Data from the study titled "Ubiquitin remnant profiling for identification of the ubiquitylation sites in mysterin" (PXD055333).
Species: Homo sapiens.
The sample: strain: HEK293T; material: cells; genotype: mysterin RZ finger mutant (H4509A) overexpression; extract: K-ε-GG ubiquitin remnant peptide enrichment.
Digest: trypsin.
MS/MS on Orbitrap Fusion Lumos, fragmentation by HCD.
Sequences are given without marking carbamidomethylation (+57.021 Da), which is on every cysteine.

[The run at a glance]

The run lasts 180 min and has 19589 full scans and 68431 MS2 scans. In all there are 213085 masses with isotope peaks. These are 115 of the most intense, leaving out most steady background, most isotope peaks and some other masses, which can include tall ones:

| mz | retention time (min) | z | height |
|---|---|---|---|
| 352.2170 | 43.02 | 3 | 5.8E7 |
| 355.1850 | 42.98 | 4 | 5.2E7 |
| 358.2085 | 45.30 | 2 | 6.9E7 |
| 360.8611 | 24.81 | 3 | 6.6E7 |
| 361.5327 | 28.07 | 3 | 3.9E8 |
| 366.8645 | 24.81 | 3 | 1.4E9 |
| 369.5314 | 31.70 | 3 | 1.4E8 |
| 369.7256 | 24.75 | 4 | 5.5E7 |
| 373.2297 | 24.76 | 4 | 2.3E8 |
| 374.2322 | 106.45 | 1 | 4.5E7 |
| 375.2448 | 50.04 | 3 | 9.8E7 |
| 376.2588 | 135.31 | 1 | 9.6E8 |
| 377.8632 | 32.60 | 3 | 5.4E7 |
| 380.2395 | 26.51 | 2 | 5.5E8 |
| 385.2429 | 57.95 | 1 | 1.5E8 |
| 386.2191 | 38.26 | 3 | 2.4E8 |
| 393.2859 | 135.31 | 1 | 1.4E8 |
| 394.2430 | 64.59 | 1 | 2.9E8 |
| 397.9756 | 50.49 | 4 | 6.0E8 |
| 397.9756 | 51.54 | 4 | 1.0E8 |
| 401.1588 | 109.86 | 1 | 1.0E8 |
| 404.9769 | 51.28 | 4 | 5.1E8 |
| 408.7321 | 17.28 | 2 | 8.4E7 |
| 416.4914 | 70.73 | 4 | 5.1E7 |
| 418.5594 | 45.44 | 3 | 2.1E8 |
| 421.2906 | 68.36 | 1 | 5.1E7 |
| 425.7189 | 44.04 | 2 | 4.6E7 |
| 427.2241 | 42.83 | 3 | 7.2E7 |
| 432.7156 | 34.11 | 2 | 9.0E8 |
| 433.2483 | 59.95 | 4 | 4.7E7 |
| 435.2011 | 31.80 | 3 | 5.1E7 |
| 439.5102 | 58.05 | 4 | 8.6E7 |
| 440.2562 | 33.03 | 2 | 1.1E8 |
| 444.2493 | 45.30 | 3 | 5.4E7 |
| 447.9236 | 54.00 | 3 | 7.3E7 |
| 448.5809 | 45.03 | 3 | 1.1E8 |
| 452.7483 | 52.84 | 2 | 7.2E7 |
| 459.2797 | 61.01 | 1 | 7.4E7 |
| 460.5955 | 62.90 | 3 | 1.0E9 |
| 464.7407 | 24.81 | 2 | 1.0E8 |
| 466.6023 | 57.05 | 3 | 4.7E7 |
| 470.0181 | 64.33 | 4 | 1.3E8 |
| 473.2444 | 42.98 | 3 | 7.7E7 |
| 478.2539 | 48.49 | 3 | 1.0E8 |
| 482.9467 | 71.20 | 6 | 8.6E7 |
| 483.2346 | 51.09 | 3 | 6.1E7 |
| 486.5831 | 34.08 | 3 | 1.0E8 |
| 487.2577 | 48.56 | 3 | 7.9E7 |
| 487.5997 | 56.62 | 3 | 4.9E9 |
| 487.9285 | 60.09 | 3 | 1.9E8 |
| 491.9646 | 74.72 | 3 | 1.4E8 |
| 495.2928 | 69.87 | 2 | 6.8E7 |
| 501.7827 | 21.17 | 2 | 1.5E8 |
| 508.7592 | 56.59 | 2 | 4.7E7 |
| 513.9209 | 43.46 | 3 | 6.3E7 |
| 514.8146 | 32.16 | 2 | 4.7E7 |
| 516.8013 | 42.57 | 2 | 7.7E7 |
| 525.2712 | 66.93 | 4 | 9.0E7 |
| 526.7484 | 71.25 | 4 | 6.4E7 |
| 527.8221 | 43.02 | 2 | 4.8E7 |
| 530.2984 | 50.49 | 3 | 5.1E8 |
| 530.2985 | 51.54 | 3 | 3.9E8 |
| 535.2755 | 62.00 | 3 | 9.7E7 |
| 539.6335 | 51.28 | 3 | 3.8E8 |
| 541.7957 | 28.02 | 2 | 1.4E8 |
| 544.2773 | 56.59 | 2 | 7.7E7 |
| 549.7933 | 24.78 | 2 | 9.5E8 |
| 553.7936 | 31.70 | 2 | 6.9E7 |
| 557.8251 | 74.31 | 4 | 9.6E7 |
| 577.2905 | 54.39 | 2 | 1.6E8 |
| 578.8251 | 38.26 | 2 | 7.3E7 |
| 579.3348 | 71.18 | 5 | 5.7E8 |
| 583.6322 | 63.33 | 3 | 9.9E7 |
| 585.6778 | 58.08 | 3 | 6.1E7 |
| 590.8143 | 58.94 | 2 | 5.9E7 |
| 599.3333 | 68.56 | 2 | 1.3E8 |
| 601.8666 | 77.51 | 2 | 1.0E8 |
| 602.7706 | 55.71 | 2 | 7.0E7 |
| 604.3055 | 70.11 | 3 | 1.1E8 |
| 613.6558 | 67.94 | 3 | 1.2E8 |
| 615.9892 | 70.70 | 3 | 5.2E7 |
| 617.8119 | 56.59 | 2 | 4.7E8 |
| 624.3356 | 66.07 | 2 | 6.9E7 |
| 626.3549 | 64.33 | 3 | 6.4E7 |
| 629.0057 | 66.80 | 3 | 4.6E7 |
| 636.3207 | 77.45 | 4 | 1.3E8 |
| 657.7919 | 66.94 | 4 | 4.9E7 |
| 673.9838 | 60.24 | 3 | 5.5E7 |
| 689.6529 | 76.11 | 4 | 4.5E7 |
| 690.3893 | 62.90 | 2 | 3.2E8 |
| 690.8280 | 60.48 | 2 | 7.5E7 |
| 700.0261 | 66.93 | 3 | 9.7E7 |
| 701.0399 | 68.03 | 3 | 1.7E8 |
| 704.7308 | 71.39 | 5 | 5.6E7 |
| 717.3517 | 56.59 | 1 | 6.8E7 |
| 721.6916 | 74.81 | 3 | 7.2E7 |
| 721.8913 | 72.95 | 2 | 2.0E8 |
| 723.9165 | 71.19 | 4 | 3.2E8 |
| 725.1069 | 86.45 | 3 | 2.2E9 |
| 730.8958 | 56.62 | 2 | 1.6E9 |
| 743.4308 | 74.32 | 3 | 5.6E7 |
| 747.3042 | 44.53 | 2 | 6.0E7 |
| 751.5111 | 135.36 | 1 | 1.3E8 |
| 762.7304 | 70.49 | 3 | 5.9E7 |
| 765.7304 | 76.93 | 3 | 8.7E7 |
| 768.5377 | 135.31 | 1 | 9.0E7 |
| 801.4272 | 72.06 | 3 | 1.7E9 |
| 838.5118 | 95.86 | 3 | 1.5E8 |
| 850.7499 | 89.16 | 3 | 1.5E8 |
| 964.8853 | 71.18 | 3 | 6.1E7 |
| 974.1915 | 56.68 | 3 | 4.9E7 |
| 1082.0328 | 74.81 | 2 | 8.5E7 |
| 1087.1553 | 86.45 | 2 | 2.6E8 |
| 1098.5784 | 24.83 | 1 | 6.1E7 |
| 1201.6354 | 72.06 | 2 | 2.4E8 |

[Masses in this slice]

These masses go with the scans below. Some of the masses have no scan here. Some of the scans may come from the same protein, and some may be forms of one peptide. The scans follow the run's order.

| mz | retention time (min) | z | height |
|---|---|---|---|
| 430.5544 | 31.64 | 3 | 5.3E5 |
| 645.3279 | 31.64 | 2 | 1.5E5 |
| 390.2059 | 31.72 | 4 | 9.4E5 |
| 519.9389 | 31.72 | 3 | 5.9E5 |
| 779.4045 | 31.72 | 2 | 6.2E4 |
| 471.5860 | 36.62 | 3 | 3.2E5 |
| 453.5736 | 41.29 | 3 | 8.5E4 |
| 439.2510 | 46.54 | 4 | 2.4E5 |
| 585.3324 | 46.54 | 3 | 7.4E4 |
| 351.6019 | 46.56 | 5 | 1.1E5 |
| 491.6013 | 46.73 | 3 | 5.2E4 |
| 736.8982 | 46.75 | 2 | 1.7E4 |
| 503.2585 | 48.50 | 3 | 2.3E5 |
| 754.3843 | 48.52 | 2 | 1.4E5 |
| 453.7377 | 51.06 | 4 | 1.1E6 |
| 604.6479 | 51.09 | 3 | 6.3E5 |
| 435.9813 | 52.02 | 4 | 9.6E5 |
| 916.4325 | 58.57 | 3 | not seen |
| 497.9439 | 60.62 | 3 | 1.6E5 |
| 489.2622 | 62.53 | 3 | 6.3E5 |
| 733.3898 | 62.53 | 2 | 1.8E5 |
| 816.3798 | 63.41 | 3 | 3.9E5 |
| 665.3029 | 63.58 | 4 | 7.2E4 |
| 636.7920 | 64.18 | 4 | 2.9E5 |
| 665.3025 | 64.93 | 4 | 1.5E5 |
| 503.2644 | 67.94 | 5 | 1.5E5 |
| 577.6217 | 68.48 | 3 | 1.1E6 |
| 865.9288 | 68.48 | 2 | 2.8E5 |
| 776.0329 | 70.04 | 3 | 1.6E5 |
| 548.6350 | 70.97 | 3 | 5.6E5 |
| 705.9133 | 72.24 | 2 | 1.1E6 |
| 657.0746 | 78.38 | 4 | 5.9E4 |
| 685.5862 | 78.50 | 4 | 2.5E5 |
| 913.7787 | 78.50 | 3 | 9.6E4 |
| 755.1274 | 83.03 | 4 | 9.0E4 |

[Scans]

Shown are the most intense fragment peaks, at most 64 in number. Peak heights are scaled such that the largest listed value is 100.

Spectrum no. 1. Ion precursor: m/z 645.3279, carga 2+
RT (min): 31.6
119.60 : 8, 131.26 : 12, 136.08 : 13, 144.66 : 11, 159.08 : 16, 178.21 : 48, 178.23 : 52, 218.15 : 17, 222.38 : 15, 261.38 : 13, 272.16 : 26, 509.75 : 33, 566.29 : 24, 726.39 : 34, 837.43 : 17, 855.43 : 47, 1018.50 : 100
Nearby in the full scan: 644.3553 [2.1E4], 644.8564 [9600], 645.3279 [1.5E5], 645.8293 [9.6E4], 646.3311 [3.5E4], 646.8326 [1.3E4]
Putative peptide: TGIYEEK[GG]HAK, 95%
Ion assignments: {"imm(Y)": 136.08, "b2": 159.08, "y2": 218.15, "b3": 272.16, "y7++": 509.75, "y8++": 566.29, "y5": 726.39, "y6-H2O": 837.43, "y6": 855.43, "y7": 1018.50}

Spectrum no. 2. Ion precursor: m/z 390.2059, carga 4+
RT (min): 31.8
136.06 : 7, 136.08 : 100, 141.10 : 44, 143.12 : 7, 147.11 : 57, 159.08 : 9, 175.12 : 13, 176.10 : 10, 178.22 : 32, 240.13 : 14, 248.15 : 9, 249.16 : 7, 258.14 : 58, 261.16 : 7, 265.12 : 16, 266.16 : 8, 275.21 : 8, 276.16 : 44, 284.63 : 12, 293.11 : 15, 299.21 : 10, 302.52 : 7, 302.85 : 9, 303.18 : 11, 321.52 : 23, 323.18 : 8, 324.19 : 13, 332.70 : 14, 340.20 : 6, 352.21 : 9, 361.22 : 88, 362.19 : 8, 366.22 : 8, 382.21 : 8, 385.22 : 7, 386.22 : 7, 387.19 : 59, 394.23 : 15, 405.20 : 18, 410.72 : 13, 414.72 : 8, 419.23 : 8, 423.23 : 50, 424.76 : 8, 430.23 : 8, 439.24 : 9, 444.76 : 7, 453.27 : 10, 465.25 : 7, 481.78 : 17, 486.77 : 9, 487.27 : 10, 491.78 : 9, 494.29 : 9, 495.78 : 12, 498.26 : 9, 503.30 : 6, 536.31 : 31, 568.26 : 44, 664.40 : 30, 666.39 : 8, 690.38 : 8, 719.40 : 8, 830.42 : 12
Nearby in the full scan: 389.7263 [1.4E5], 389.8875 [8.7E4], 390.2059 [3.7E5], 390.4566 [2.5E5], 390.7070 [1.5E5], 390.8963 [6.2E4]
Putative peptide: HKNPK[GG]TGIYEEK, 95%
Ion assignments: {"imm(Y)": 136.08, "y1": 147.11, "TG internal": 159.08, "b2-H2O": 248.15, "y2-H2O": 258.14, "YE-CO internal": 265.12, "b2": 266.16, "y2": 276.16, "y4++": 284.63, "YE internal": 293.11, "PK[GG] internal": 340.20, "a3": 352.21, "b3-H2O": 362.19, "y3-H2O": 387.19, "y3": 405.20, "b6++": 410.72, "b7-H2O++": 430.23, "b7++": 439.24, "b8-H2O++": 486.77, "b8-NH3++": 487.27, "b8++": 495.78, "y4": 568.26, "b5": 719.40}

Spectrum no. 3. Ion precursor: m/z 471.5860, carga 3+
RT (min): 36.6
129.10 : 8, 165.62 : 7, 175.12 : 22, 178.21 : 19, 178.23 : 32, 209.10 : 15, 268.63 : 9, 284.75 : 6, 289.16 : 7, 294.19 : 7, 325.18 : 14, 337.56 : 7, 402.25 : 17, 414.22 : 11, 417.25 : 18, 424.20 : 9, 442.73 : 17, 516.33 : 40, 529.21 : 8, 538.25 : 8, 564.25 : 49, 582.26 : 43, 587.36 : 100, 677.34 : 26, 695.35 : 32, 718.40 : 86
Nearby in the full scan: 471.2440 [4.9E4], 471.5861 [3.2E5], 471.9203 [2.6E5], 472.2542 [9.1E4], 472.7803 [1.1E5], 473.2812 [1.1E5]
Putative peptide: HAQSGTIMAVK[GG]R, 99%
Ion assignments: {"y1": 175.12, "b2": 209.10, "y4++": 294.19, "y2": 417.25, "b4": 424.20, "y3": 516.33, "b6-H2O": 564.25, "b6": 582.26, "y4": 587.36, "b7-H2O": 677.34, "b7": 695.35, "y5": 718.40}

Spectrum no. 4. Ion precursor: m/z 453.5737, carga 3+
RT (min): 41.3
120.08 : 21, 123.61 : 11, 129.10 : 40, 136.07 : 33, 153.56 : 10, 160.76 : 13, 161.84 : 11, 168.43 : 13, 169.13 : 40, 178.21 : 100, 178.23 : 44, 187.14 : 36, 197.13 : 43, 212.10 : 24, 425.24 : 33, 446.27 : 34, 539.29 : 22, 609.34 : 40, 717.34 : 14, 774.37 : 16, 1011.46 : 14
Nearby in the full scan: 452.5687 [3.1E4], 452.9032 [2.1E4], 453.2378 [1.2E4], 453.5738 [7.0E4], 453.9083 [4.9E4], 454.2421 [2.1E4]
Putative peptide: PVIDNPNYK[GG]GK, 98%
Ion assignments: {"y1-H2O": 129.10, "imm(Y)": 136.07, "a2": 169.13, "b2": 197.13, "NP internal": 212.10, "b4": 425.24, "y3": 446.27, "b5": 539.29, "y4": 609.34}

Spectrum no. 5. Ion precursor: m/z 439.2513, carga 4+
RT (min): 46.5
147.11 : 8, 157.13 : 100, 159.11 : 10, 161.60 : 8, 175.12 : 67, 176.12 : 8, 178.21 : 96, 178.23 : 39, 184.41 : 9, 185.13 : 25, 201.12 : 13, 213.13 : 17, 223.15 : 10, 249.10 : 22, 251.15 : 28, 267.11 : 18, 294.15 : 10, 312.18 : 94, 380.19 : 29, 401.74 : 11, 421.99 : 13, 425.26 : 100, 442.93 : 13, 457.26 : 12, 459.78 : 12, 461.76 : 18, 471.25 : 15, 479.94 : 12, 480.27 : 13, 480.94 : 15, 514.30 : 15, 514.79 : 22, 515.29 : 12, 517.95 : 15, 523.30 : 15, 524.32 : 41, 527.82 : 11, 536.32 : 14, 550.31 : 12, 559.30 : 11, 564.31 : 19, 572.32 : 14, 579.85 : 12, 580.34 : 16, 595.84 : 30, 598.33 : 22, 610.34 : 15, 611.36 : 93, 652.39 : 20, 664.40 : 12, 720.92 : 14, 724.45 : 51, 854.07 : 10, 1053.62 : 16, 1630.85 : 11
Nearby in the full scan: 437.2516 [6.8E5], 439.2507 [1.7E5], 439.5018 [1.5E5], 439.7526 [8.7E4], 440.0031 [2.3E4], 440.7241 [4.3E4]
Putative peptide: ALEHLHSK[GG]LSVIHR, 99%
Ion assignments: {"a2": 157.13, "y1": 175.12, "b2": 185.13, "LS internal": 201.12, "y3++": 213.13, "HL-CO internal": 223.15, "EH-H2O internal": 249.10, "HL internal": 251.15, "EH internal": 267.11, "y2": 312.18, "LEH internal": 380.19, "y3": 425.26, "y11+++": 480.94, "a5": 536.32, "b5": 564.31, "b9++": 572.32, "y9++": 595.84, "y5": 611.36, "y10++": 652.39, "y11++": 720.92, "y6": 724.45, "y8": 1053.62}

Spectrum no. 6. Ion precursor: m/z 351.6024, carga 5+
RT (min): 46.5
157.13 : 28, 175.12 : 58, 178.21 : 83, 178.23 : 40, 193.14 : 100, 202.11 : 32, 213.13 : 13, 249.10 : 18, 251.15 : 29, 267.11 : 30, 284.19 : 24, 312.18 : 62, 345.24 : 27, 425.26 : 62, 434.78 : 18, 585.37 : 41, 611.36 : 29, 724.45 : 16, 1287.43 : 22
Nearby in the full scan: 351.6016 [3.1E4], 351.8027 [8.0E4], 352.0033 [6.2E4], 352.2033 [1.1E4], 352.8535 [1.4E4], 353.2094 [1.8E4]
Same neutral mass as scan 5, at another charge and at about the same time. Recurring here: that scan's y1, y2, y3, y3++, y5 and y6.
Putative peptide: ALEHLHSK[GG]LSVIHR, 90%
Ion assignments: {"a2": 157.13, "y1": 175.12, "y3++": 213.13, "y2": 312.18, "y3": 425.26, "y5": 611.36, "y6": 724.45}

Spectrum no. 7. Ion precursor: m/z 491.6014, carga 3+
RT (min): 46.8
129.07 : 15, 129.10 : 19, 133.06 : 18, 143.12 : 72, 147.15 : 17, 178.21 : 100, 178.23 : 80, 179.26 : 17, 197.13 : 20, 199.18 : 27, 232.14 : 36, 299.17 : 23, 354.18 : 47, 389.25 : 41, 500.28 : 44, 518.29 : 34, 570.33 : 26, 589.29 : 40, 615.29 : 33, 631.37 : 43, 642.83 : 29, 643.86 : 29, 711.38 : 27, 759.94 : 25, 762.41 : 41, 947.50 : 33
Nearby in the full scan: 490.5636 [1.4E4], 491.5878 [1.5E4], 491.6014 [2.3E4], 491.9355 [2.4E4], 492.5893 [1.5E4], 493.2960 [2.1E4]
Putative peptide: AVQQVNAMIEK[GG]K, 95%
Ion assignments: {"y1-H2O": 129.10, "a2": 143.12, "b3": 299.17, "y2": 389.25, "y3-H2O": 500.28, "y3": 518.29, "y4": 631.37, "b7": 711.38, "y5": 762.41, "y7": 947.50}

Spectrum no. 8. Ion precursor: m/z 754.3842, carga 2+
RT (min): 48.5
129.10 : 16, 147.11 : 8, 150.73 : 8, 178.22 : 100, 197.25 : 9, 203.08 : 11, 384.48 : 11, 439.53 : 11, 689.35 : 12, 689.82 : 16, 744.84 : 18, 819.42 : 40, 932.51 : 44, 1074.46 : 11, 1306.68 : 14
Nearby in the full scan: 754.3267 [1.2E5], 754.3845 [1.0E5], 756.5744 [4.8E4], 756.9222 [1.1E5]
Putative peptide: AMMK[GG]LTNSAEVAK, 90%
Ion assignments: {"y1-H2O": 129.10, "y1": 147.11, "b2": 203.08, "b5": 689.35, "y8": 819.42, "y9": 932.51}

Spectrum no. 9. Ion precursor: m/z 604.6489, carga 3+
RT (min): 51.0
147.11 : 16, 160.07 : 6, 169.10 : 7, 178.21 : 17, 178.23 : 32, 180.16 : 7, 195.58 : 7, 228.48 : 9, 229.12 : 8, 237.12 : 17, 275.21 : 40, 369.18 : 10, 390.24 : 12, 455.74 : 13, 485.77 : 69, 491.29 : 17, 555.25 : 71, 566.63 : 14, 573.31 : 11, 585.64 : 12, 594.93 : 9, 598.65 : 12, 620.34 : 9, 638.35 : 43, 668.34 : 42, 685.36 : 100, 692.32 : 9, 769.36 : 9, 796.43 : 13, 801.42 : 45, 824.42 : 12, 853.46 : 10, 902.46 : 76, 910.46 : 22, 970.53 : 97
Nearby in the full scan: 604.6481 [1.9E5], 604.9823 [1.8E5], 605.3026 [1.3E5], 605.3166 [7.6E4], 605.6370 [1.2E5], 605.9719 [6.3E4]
Putative peptide: RPDADLK[GG]TYFTDKK, 99%
Ion assignments: {"y1": 147.11, "DL internal": 229.12, "y2": 275.21, "b3": 369.18, "y3": 390.24, "b7++": 455.74, "y4": 491.29, "b5": 555.25, "p-H2O+++": 598.65, "y5-H2O": 620.34, "y5": 638.35, "b6": 668.34, "b12++": 769.36, "y6": 801.42, "b13-H2O++": 824.42, "y7": 902.46, "b7": 910.46}

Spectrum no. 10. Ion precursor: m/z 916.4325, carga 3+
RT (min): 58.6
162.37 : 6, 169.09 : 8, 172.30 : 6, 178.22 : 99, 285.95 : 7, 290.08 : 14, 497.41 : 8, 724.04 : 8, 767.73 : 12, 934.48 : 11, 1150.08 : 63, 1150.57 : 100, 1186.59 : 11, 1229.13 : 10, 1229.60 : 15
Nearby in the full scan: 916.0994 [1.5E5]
Putative peptide: CESAPGCGVWQRPVIDNPNYK[GG]GK via the M+1 peak, 55%
Ion assignments: {"b2": 290.08, "y7": 934.48, "y19++": 1150.08, "y19++ isotope": 1150.57, "y21++": 1229.13}

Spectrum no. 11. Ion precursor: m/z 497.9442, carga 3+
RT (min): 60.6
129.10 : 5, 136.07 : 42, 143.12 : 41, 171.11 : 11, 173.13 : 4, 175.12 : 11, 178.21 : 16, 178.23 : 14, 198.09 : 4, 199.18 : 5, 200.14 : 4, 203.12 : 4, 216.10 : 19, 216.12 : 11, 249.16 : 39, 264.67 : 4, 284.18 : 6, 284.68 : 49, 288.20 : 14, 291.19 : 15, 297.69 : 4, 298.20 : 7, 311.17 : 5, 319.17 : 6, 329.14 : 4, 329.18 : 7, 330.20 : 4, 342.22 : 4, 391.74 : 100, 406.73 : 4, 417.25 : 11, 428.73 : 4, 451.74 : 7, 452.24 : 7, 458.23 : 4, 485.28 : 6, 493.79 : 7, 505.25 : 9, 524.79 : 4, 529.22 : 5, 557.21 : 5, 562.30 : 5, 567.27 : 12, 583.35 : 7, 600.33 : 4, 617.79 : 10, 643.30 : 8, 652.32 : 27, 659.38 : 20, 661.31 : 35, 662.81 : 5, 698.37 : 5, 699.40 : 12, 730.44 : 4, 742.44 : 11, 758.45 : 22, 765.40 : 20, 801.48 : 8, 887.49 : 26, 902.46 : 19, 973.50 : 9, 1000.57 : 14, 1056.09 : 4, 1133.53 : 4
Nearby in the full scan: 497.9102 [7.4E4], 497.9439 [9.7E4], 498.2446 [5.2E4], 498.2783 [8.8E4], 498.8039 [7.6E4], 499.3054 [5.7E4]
Putative peptide: YITNLEVK[GG]ELR, 90%; or YLTNLEVK[GG]ELR, 5%
Leucine and isoleucine cannot be told apart here.
Ion assignments for the first candidate: {"imm(Y)": 136.07, "y1": 175.12, "a2": 249.16, "y2": 288.20, "ITN-H2O internal": 311.17, "ITN internal": 329.18, "y4++": 330.20, "y3": 417.25, "TNLE internal": 458.23, "y4": 659.38, "y5": 758.45, "y6": 887.49, "y7": 1000.57}

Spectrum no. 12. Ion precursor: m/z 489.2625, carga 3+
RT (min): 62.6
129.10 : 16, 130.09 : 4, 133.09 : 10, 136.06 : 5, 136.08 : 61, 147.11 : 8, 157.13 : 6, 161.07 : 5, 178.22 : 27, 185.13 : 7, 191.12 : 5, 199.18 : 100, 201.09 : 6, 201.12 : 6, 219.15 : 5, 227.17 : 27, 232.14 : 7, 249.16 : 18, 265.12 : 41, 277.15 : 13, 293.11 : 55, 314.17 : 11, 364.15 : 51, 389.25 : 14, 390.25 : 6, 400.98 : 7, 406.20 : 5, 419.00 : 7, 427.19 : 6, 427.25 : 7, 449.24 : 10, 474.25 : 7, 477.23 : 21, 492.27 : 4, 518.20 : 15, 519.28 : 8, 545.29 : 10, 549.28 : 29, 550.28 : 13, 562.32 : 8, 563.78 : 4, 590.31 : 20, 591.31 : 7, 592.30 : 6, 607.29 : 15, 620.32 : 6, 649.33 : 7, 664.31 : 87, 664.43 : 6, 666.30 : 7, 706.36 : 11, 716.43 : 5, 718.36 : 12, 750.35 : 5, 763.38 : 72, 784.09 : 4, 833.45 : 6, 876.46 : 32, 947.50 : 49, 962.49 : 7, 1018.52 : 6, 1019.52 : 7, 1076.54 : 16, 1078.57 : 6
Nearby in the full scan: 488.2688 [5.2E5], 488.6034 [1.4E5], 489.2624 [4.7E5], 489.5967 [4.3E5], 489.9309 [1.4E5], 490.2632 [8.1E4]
Putative peptide: LLYEALVDCK[GG]K, 99%
Ion assignments: {"y1-H2O": 129.10, "y1-NH3": 130.09, "imm(Y)": 136.08, "y1": 147.11, "AL-CO internal": 157.13, "AL internal": 185.13, "a2": 199.18, "EA internal": 201.09, "b2": 227.17, "LY-CO internal": 249.16, "YE-CO internal": 265.12, "LY internal": 277.15, "YE internal": 293.11, "EAL internal": 314.17, "YEA internal": 364.15, "y2": 389.25, "LYE internal": 406.20, "y7++": 474.25, "LYEA internal": 477.23, "DCK[GG] internal": 518.20, "b4": 519.28, "y3": 549.28, "b5": 590.31, "y4": 664.31, "y5": 763.38, "y6": 876.46, "y7": 947.50, "y8": 1076.54}

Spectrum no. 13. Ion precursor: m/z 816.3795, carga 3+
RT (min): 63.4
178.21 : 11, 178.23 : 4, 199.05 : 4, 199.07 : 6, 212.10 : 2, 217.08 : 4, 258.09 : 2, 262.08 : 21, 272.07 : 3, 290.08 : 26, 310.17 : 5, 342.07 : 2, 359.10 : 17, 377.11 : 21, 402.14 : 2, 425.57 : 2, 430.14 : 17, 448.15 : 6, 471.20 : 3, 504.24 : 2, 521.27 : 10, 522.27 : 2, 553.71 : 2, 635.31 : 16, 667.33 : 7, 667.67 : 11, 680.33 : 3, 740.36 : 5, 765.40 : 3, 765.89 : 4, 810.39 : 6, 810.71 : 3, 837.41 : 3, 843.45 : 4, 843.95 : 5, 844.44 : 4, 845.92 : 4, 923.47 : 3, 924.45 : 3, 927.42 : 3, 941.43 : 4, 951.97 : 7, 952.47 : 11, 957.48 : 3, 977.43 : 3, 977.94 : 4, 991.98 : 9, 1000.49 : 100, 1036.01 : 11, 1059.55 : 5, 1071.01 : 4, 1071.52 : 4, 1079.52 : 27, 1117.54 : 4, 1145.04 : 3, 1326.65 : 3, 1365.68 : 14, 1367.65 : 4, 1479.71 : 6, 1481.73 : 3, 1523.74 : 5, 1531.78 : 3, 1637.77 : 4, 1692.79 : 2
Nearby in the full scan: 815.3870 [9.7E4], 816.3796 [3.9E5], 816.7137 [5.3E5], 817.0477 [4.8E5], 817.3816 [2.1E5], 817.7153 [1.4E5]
Putative peptide: CESAPGCGVWQRPVIDNPNYK, 99%
Ion assignments: {"ES-H2O internal": 199.07, "NP internal": 212.10, "ES internal": 217.08, "a2": 262.08, "b2-H2O": 272.07, "b2": 290.08, "y2": 310.17, "b3-H2O": 359.10, "b3": 377.11, "b4-H2O": 430.14, "b4": 448.15, "PGCGV internal": 471.20, "y4-NH3": 504.24, "y4": 521.27, "y5": 635.31, "y12++": 765.40, "y12++ isotope": 765.89, "p-H2O+++": 810.39, "p-NH3+++": 810.71, "y14++": 843.45, "y14++ isotope": 843.95, "y15++": 923.47, "y16++": 951.97, "y16++ isotope": 952.47, "y17-NH3++": 991.98, "y17++": 1000.49, "y18++": 1036.01, "y9": 1059.55, "y19-NH3++": 1071.01, "y19++": 1079.52}

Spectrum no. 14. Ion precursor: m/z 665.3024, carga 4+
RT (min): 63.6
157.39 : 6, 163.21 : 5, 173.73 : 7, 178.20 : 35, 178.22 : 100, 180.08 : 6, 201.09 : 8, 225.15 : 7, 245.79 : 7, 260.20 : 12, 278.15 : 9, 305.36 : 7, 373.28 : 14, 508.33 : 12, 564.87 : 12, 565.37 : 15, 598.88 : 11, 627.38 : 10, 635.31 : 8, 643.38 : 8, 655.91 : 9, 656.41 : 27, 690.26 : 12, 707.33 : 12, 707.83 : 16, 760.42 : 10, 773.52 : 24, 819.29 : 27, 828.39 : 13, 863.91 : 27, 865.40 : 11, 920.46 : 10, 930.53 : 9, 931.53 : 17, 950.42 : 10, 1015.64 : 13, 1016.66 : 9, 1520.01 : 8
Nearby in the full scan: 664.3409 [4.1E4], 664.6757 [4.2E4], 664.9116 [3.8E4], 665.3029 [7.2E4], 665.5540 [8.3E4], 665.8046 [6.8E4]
Putative peptide: KDDTDDEIAK[GG]YDGKWEVEEMK, 80%; or KDDTDDEIAKYDGK[GG]WEVEEMK, 10%
The doubt is over which residue is modified.
Ion assignments for the first candidate: {"y2": 278.15, "y5": 635.31, "b6": 690.26, "y11++": 707.33, "y11++ isotope": 707.83, "b7": 819.29, "y12++": 828.39, "y13++": 863.91, "y14++": 920.46, "y7": 950.42}

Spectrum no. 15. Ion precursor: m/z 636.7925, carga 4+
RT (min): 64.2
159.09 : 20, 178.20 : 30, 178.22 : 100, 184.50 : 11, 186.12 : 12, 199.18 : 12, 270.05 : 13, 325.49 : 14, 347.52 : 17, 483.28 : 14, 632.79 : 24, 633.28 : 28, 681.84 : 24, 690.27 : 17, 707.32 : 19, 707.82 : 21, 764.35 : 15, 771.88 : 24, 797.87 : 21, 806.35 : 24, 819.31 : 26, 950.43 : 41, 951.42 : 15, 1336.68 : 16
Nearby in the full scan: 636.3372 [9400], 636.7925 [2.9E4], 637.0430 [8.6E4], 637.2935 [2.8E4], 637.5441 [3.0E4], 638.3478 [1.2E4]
Putative peptide: KDDTDDEIAKYDGKWEVEEMK, 90%
Ion assignments: {"imm(W)": 159.09, "b6": 690.27, "y11++": 707.32, "y11++ isotope": 707.82, "y6": 764.35, "b14++": 797.87, "b7": 819.31, "y7": 950.43}

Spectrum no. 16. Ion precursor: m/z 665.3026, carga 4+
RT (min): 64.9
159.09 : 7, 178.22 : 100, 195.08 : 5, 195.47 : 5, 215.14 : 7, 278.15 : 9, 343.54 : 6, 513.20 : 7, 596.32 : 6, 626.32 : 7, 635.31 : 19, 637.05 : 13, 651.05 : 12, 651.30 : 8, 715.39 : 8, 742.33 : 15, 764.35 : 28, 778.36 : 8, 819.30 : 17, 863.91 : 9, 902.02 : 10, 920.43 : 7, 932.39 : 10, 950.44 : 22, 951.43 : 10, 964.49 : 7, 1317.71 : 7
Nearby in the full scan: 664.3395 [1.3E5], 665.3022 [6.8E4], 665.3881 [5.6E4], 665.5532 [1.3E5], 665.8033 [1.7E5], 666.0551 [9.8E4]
Compared with scan 15, the neutral mass is about 114.04 Da heavier. Recurring here: scan 15's b7, y6 and y7.
Putative peptide: KDDTDDEIAKYDGK[GG]WEVEEMK, 60%; or KDDTDDEIAK[GG]YDGKWEVEEMK, 30%
The doubt is over which residue is modified.
Ion assignments for the first candidate: {"imm(W)": 159.09, "y2": 278.15, "y5": 635.31, "y6": 764.35, "b7": 819.30, "y13++": 863.91, "b8": 932.39, "y7": 950.44}

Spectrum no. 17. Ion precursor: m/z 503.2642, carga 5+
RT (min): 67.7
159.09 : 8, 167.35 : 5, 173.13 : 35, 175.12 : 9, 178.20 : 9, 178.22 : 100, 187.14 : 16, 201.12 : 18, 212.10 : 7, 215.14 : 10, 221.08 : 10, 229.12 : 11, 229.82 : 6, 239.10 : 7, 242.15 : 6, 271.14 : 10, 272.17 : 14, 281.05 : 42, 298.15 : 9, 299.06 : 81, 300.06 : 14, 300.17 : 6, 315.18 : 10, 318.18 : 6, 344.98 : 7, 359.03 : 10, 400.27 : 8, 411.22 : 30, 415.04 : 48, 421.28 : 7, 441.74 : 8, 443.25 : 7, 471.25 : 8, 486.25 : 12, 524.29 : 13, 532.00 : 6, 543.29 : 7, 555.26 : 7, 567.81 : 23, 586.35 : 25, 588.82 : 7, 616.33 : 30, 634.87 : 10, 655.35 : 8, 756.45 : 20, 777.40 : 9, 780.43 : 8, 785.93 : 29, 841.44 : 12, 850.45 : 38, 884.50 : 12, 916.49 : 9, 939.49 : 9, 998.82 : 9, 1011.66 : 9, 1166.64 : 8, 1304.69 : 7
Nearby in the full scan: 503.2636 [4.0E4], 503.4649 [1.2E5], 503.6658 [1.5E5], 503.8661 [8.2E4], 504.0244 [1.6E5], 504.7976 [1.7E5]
Putative peptide: GK[GG]WKPPMIDNPSYQGIWKPR, 98%
Ion assignments: {"imm(W)": 159.09, "y1": 175.12, "y2": 272.17, "b2": 300.17, "y3": 400.27, "y10+++": 411.22, "b3": 486.25, "y8++": 524.29, "y9++": 567.81, "y4": 586.35, "y10++": 616.33, "y6": 756.45, "y7": 884.50, "b7": 939.49}

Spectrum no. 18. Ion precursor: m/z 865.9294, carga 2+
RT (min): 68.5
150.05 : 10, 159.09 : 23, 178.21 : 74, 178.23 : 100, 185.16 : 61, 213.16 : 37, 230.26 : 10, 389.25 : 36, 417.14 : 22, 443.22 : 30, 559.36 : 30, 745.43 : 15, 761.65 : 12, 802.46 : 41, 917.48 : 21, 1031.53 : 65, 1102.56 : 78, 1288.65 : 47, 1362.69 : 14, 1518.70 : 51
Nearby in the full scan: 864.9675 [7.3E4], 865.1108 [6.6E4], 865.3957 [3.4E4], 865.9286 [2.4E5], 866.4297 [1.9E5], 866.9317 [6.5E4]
Putative peptide: IVDDWANDGWGLK[GG]K, 90%; or IVDDWANDGWGLKK[GG], 10%
The doubt is over which residue is modified.
Ion assignments for the first candidate: {"imm(W)": 159.09, "a2": 185.16, "b2": 213.16, "y2": 389.25, "DDW internal": 417.14, "b4": 443.22, "y4": 559.36, "y5": 745.43, "y6": 802.46, "y7": 917.48, "y8": 1031.53, "y9": 1102.56, "y10": 1288.65, "y12": 1518.70}

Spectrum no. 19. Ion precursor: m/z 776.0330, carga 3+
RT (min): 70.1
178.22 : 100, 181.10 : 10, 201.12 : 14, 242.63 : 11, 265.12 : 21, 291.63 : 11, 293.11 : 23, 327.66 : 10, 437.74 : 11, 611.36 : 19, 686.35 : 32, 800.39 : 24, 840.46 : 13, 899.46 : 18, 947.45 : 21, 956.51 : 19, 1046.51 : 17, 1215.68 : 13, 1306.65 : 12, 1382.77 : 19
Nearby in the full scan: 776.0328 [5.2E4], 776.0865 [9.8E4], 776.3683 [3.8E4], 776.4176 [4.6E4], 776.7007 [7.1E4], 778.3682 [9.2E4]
Putative peptide: YEIDTGEETK[GG]FVNPEDVAR, 90%
Ion assignments: {"a2": 265.12, "b2": 293.11, "y6": 686.35, "y7": 800.39, "y8": 899.46}

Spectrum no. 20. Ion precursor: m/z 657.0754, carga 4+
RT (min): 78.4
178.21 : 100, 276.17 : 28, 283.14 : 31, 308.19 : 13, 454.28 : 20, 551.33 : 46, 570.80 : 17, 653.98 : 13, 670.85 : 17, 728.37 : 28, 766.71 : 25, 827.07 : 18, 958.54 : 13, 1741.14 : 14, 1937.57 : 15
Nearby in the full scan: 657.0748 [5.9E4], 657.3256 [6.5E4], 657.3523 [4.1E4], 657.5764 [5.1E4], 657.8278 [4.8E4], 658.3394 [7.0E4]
Putative peptide: FYQNNKDFIDSLGLLHEQNMAK, 60%
Ion assignments: {"a2": 283.14, "y10++": 570.80, "y12++": 670.85, "y13++": 728.37, "b21+++": 827.07}

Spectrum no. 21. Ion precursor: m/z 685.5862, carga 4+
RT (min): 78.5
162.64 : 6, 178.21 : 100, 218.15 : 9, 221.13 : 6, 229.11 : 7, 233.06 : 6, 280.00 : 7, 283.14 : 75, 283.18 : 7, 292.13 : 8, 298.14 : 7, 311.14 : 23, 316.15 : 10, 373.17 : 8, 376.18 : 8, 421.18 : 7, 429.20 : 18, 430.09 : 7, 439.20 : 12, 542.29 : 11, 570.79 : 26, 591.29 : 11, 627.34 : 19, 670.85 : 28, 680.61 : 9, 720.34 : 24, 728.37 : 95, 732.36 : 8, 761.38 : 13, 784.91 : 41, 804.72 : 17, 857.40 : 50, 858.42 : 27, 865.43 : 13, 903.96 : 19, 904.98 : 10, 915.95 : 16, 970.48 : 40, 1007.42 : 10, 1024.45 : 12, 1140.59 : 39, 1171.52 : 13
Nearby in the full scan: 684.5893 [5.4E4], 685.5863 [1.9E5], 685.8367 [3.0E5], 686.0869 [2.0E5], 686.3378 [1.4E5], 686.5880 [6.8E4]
Putative peptide: FYQNNK[GG]DFIDSLGLLHEQNMAK, 99%
Ion assignments: {"y2": 218.15, "a2": 283.14, "YQ internal": 292.13, "b2": 311.14, "DFI internal": 376.18, "b3-H2O": 421.18, "y7++": 429.20, "b3": 439.20, "y9++": 542.29, "y10++": 570.79, "y5": 591.29, "y11++": 627.34, "y12++": 670.85, "y6": 720.34, "y13++": 728.37, "y14++": 784.91, "y7": 857.40, "y16++": 915.95, "y8": 970.48, "b7-NH3": 1007.42, "b7": 1024.45, "y10": 1140.59, "b8": 1171.52}

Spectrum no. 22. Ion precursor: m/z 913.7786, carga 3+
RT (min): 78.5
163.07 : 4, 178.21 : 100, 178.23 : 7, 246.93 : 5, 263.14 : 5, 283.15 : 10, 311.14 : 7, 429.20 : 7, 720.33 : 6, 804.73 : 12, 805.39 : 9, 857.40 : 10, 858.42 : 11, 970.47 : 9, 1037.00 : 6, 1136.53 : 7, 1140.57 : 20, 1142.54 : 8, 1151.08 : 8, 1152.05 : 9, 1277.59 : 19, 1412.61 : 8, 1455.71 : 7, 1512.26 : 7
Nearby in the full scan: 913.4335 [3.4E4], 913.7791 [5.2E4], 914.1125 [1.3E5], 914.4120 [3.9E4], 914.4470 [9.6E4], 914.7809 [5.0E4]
Same neutral mass as scan 21, at another charge and at about the same time. Recurring here: that scan's b2, y6, y7, y7++, y8 and y10.
Putative peptide: FYQNNK[GG]DFIDSLGLLHEQNMAK, 90%
Ion assignments: {"a2": 283.15, "b2": 311.14, "y7++": 429.20, "y6": 720.33, "y7": 857.40, "y15++": 858.42, "y8": 970.47, "y17++": 1037.00, "y10": 1140.57, "y19-NH3++": 1142.54, "y19++": 1151.08, "y13": 1455.71}

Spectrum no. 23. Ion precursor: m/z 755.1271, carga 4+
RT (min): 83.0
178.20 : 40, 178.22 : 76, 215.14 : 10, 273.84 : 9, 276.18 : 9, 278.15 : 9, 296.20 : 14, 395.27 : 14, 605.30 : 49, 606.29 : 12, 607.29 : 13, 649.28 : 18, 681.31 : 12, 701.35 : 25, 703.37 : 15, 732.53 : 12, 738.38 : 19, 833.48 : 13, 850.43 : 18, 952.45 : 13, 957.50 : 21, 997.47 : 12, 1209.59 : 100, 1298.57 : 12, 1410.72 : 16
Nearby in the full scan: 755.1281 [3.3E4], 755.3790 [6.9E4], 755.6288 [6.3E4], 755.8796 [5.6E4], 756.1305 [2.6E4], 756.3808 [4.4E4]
Putative peptide: ETAHSVLGSDANDVVITVPFDFGEK[GG]QK, 55%
Ion assignments: {"IT internal": 215.14, "y9++": 605.30, "b6-H2O": 607.29, "b13++": 649.28, "y5": 703.37, "b7": 738.38, "y6": 850.43, "b10": 997.47, "y9": 1209.59}

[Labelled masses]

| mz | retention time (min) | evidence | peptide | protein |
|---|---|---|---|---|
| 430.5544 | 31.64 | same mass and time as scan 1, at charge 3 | TGIYEEK[GG]HAK | CANX |
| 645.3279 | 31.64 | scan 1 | TGIYEEK[GG]HAK | CANX |
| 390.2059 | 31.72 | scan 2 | HKNPK[GG]TGIYEEK | CANX |
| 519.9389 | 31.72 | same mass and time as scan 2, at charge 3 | HKNPK[GG]TGIYEEK | CANX |
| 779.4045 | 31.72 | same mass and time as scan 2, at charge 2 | HKNPK[GG]TGIYEEK | CANX |
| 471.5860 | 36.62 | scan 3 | HAQSGTIMAVK[GG]R | MAP2K3 |
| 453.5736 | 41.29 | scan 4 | PVIDNPNYK[GG]GK | CANX |
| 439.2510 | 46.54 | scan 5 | ALEHLHSK[GG]LSVIHR | MAP2K3 (or a close relative) |
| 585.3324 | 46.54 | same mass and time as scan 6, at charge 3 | ALEHLHSK[GG]LSVIHR | MAP2K3 (or a close relative) |
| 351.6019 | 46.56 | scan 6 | ALEHLHSK[GG]LSVIHR | MAP2K3 (or a close relative) |
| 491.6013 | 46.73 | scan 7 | AVQQVNAMIEK[GG]K | DHPS |
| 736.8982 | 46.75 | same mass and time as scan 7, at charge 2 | AVQQVNAMIEK[GG]K | DHPS |
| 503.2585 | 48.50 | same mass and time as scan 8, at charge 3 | AMMK[GG]LTNSAEVAK | HSPA14 |
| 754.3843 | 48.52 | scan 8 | AMMK[GG]LTNSAEVAK | HSPA14 |
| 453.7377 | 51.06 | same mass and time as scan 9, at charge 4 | RPDADLK[GG]TYFTDKK | CANX |
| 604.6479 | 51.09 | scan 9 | RPDADLK[GG]TYFTDKK | CANX |
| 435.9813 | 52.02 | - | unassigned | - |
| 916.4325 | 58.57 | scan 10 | CESAPGCGVWQRPVIDNPNYK[GG]GK via the M+1 peak (uncertain) | CANX, if the peptide is right |
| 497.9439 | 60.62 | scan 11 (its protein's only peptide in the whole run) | YITNLEVK[GG]ELR | TSPYL1 (or a close relative) (rests on one peptide) |
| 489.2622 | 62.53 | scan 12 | LLYEALVDCK[GG]K | EIF3M |
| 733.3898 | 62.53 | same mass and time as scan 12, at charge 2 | LLYEALVDCK[GG]K | EIF3M |
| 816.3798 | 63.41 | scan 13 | CESAPGCGVWQRPVIDNPNYK | CANX |
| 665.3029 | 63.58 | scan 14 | KDDTDDEIAK[GG]YDGKWEVEEMK (site uncertain) | CANX |
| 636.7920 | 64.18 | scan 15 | KDDTDDEIAKYDGKWEVEEMK | CANX |
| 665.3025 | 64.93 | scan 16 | KDDTDDEIAKYDGK[GG]WEVEEMK (site uncertain) | CANX |
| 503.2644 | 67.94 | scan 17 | GK[GG]WKPPMIDNPSYQGIWKPR | CANX |
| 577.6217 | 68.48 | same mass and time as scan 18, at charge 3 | IVDDWANDGWGLK[GG]K (site uncertain) | CANX |
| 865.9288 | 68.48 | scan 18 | IVDDWANDGWGLK[GG]K (site uncertain) | CANX |
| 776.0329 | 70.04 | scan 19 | YEIDTGEETK[GG]FVNPEDVAR | HSPA14 |
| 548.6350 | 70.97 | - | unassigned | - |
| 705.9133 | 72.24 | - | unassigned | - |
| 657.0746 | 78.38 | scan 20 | FYQNNKDFIDSLGLLHEQNMAK (uncertain) | EIF3M, if the peptide is right |
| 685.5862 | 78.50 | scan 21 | FYQNNK[GG]DFIDSLGLLHEQNMAK | EIF3M |
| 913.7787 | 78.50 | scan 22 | FYQNNK[GG]DFIDSLGLLHEQNMAK | EIF3M |
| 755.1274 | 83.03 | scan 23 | ETAHSVLGSDANDVVITVPFDFGEK[GG]QK (uncertain) | HSPA14, if the peptide is right |

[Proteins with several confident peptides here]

- Scans 1, 2, 4, 9, 13, 14, 15, 16, 17 and 18: 8 peptides of Calnexin (CANX, P27824). These scans cover residues 90-110, 206-234, 360-400 and 446-459 of its 592 residues. Scan 10 may belong here too.
- Scans 3, 5 and 6: 2 peptides of Dual specificity mitogen-activated protein kinase kinase 3 (MAP2K3, P46734). These scans cover residues 83-94 and 176-189 of its 347 residues. 1 of the peptides could also come from a close relative.
- Scans 8 and 19: 2 peptides of Heat shock 70 kDa protein 14 (HSPA14, Q0VDF9). These scans cover residues 100-118 and 257-269 of its 509 residues. Scan 23 may belong here too.
- Scans 12, 21 and 22: 2 peptides of Eukaryotic translation initiation factor 3 subunit M (EIF3M, Q7L2H7). These scans cover residues 167-177 and 255-276 of its 374 residues. Scan 20 may belong here too.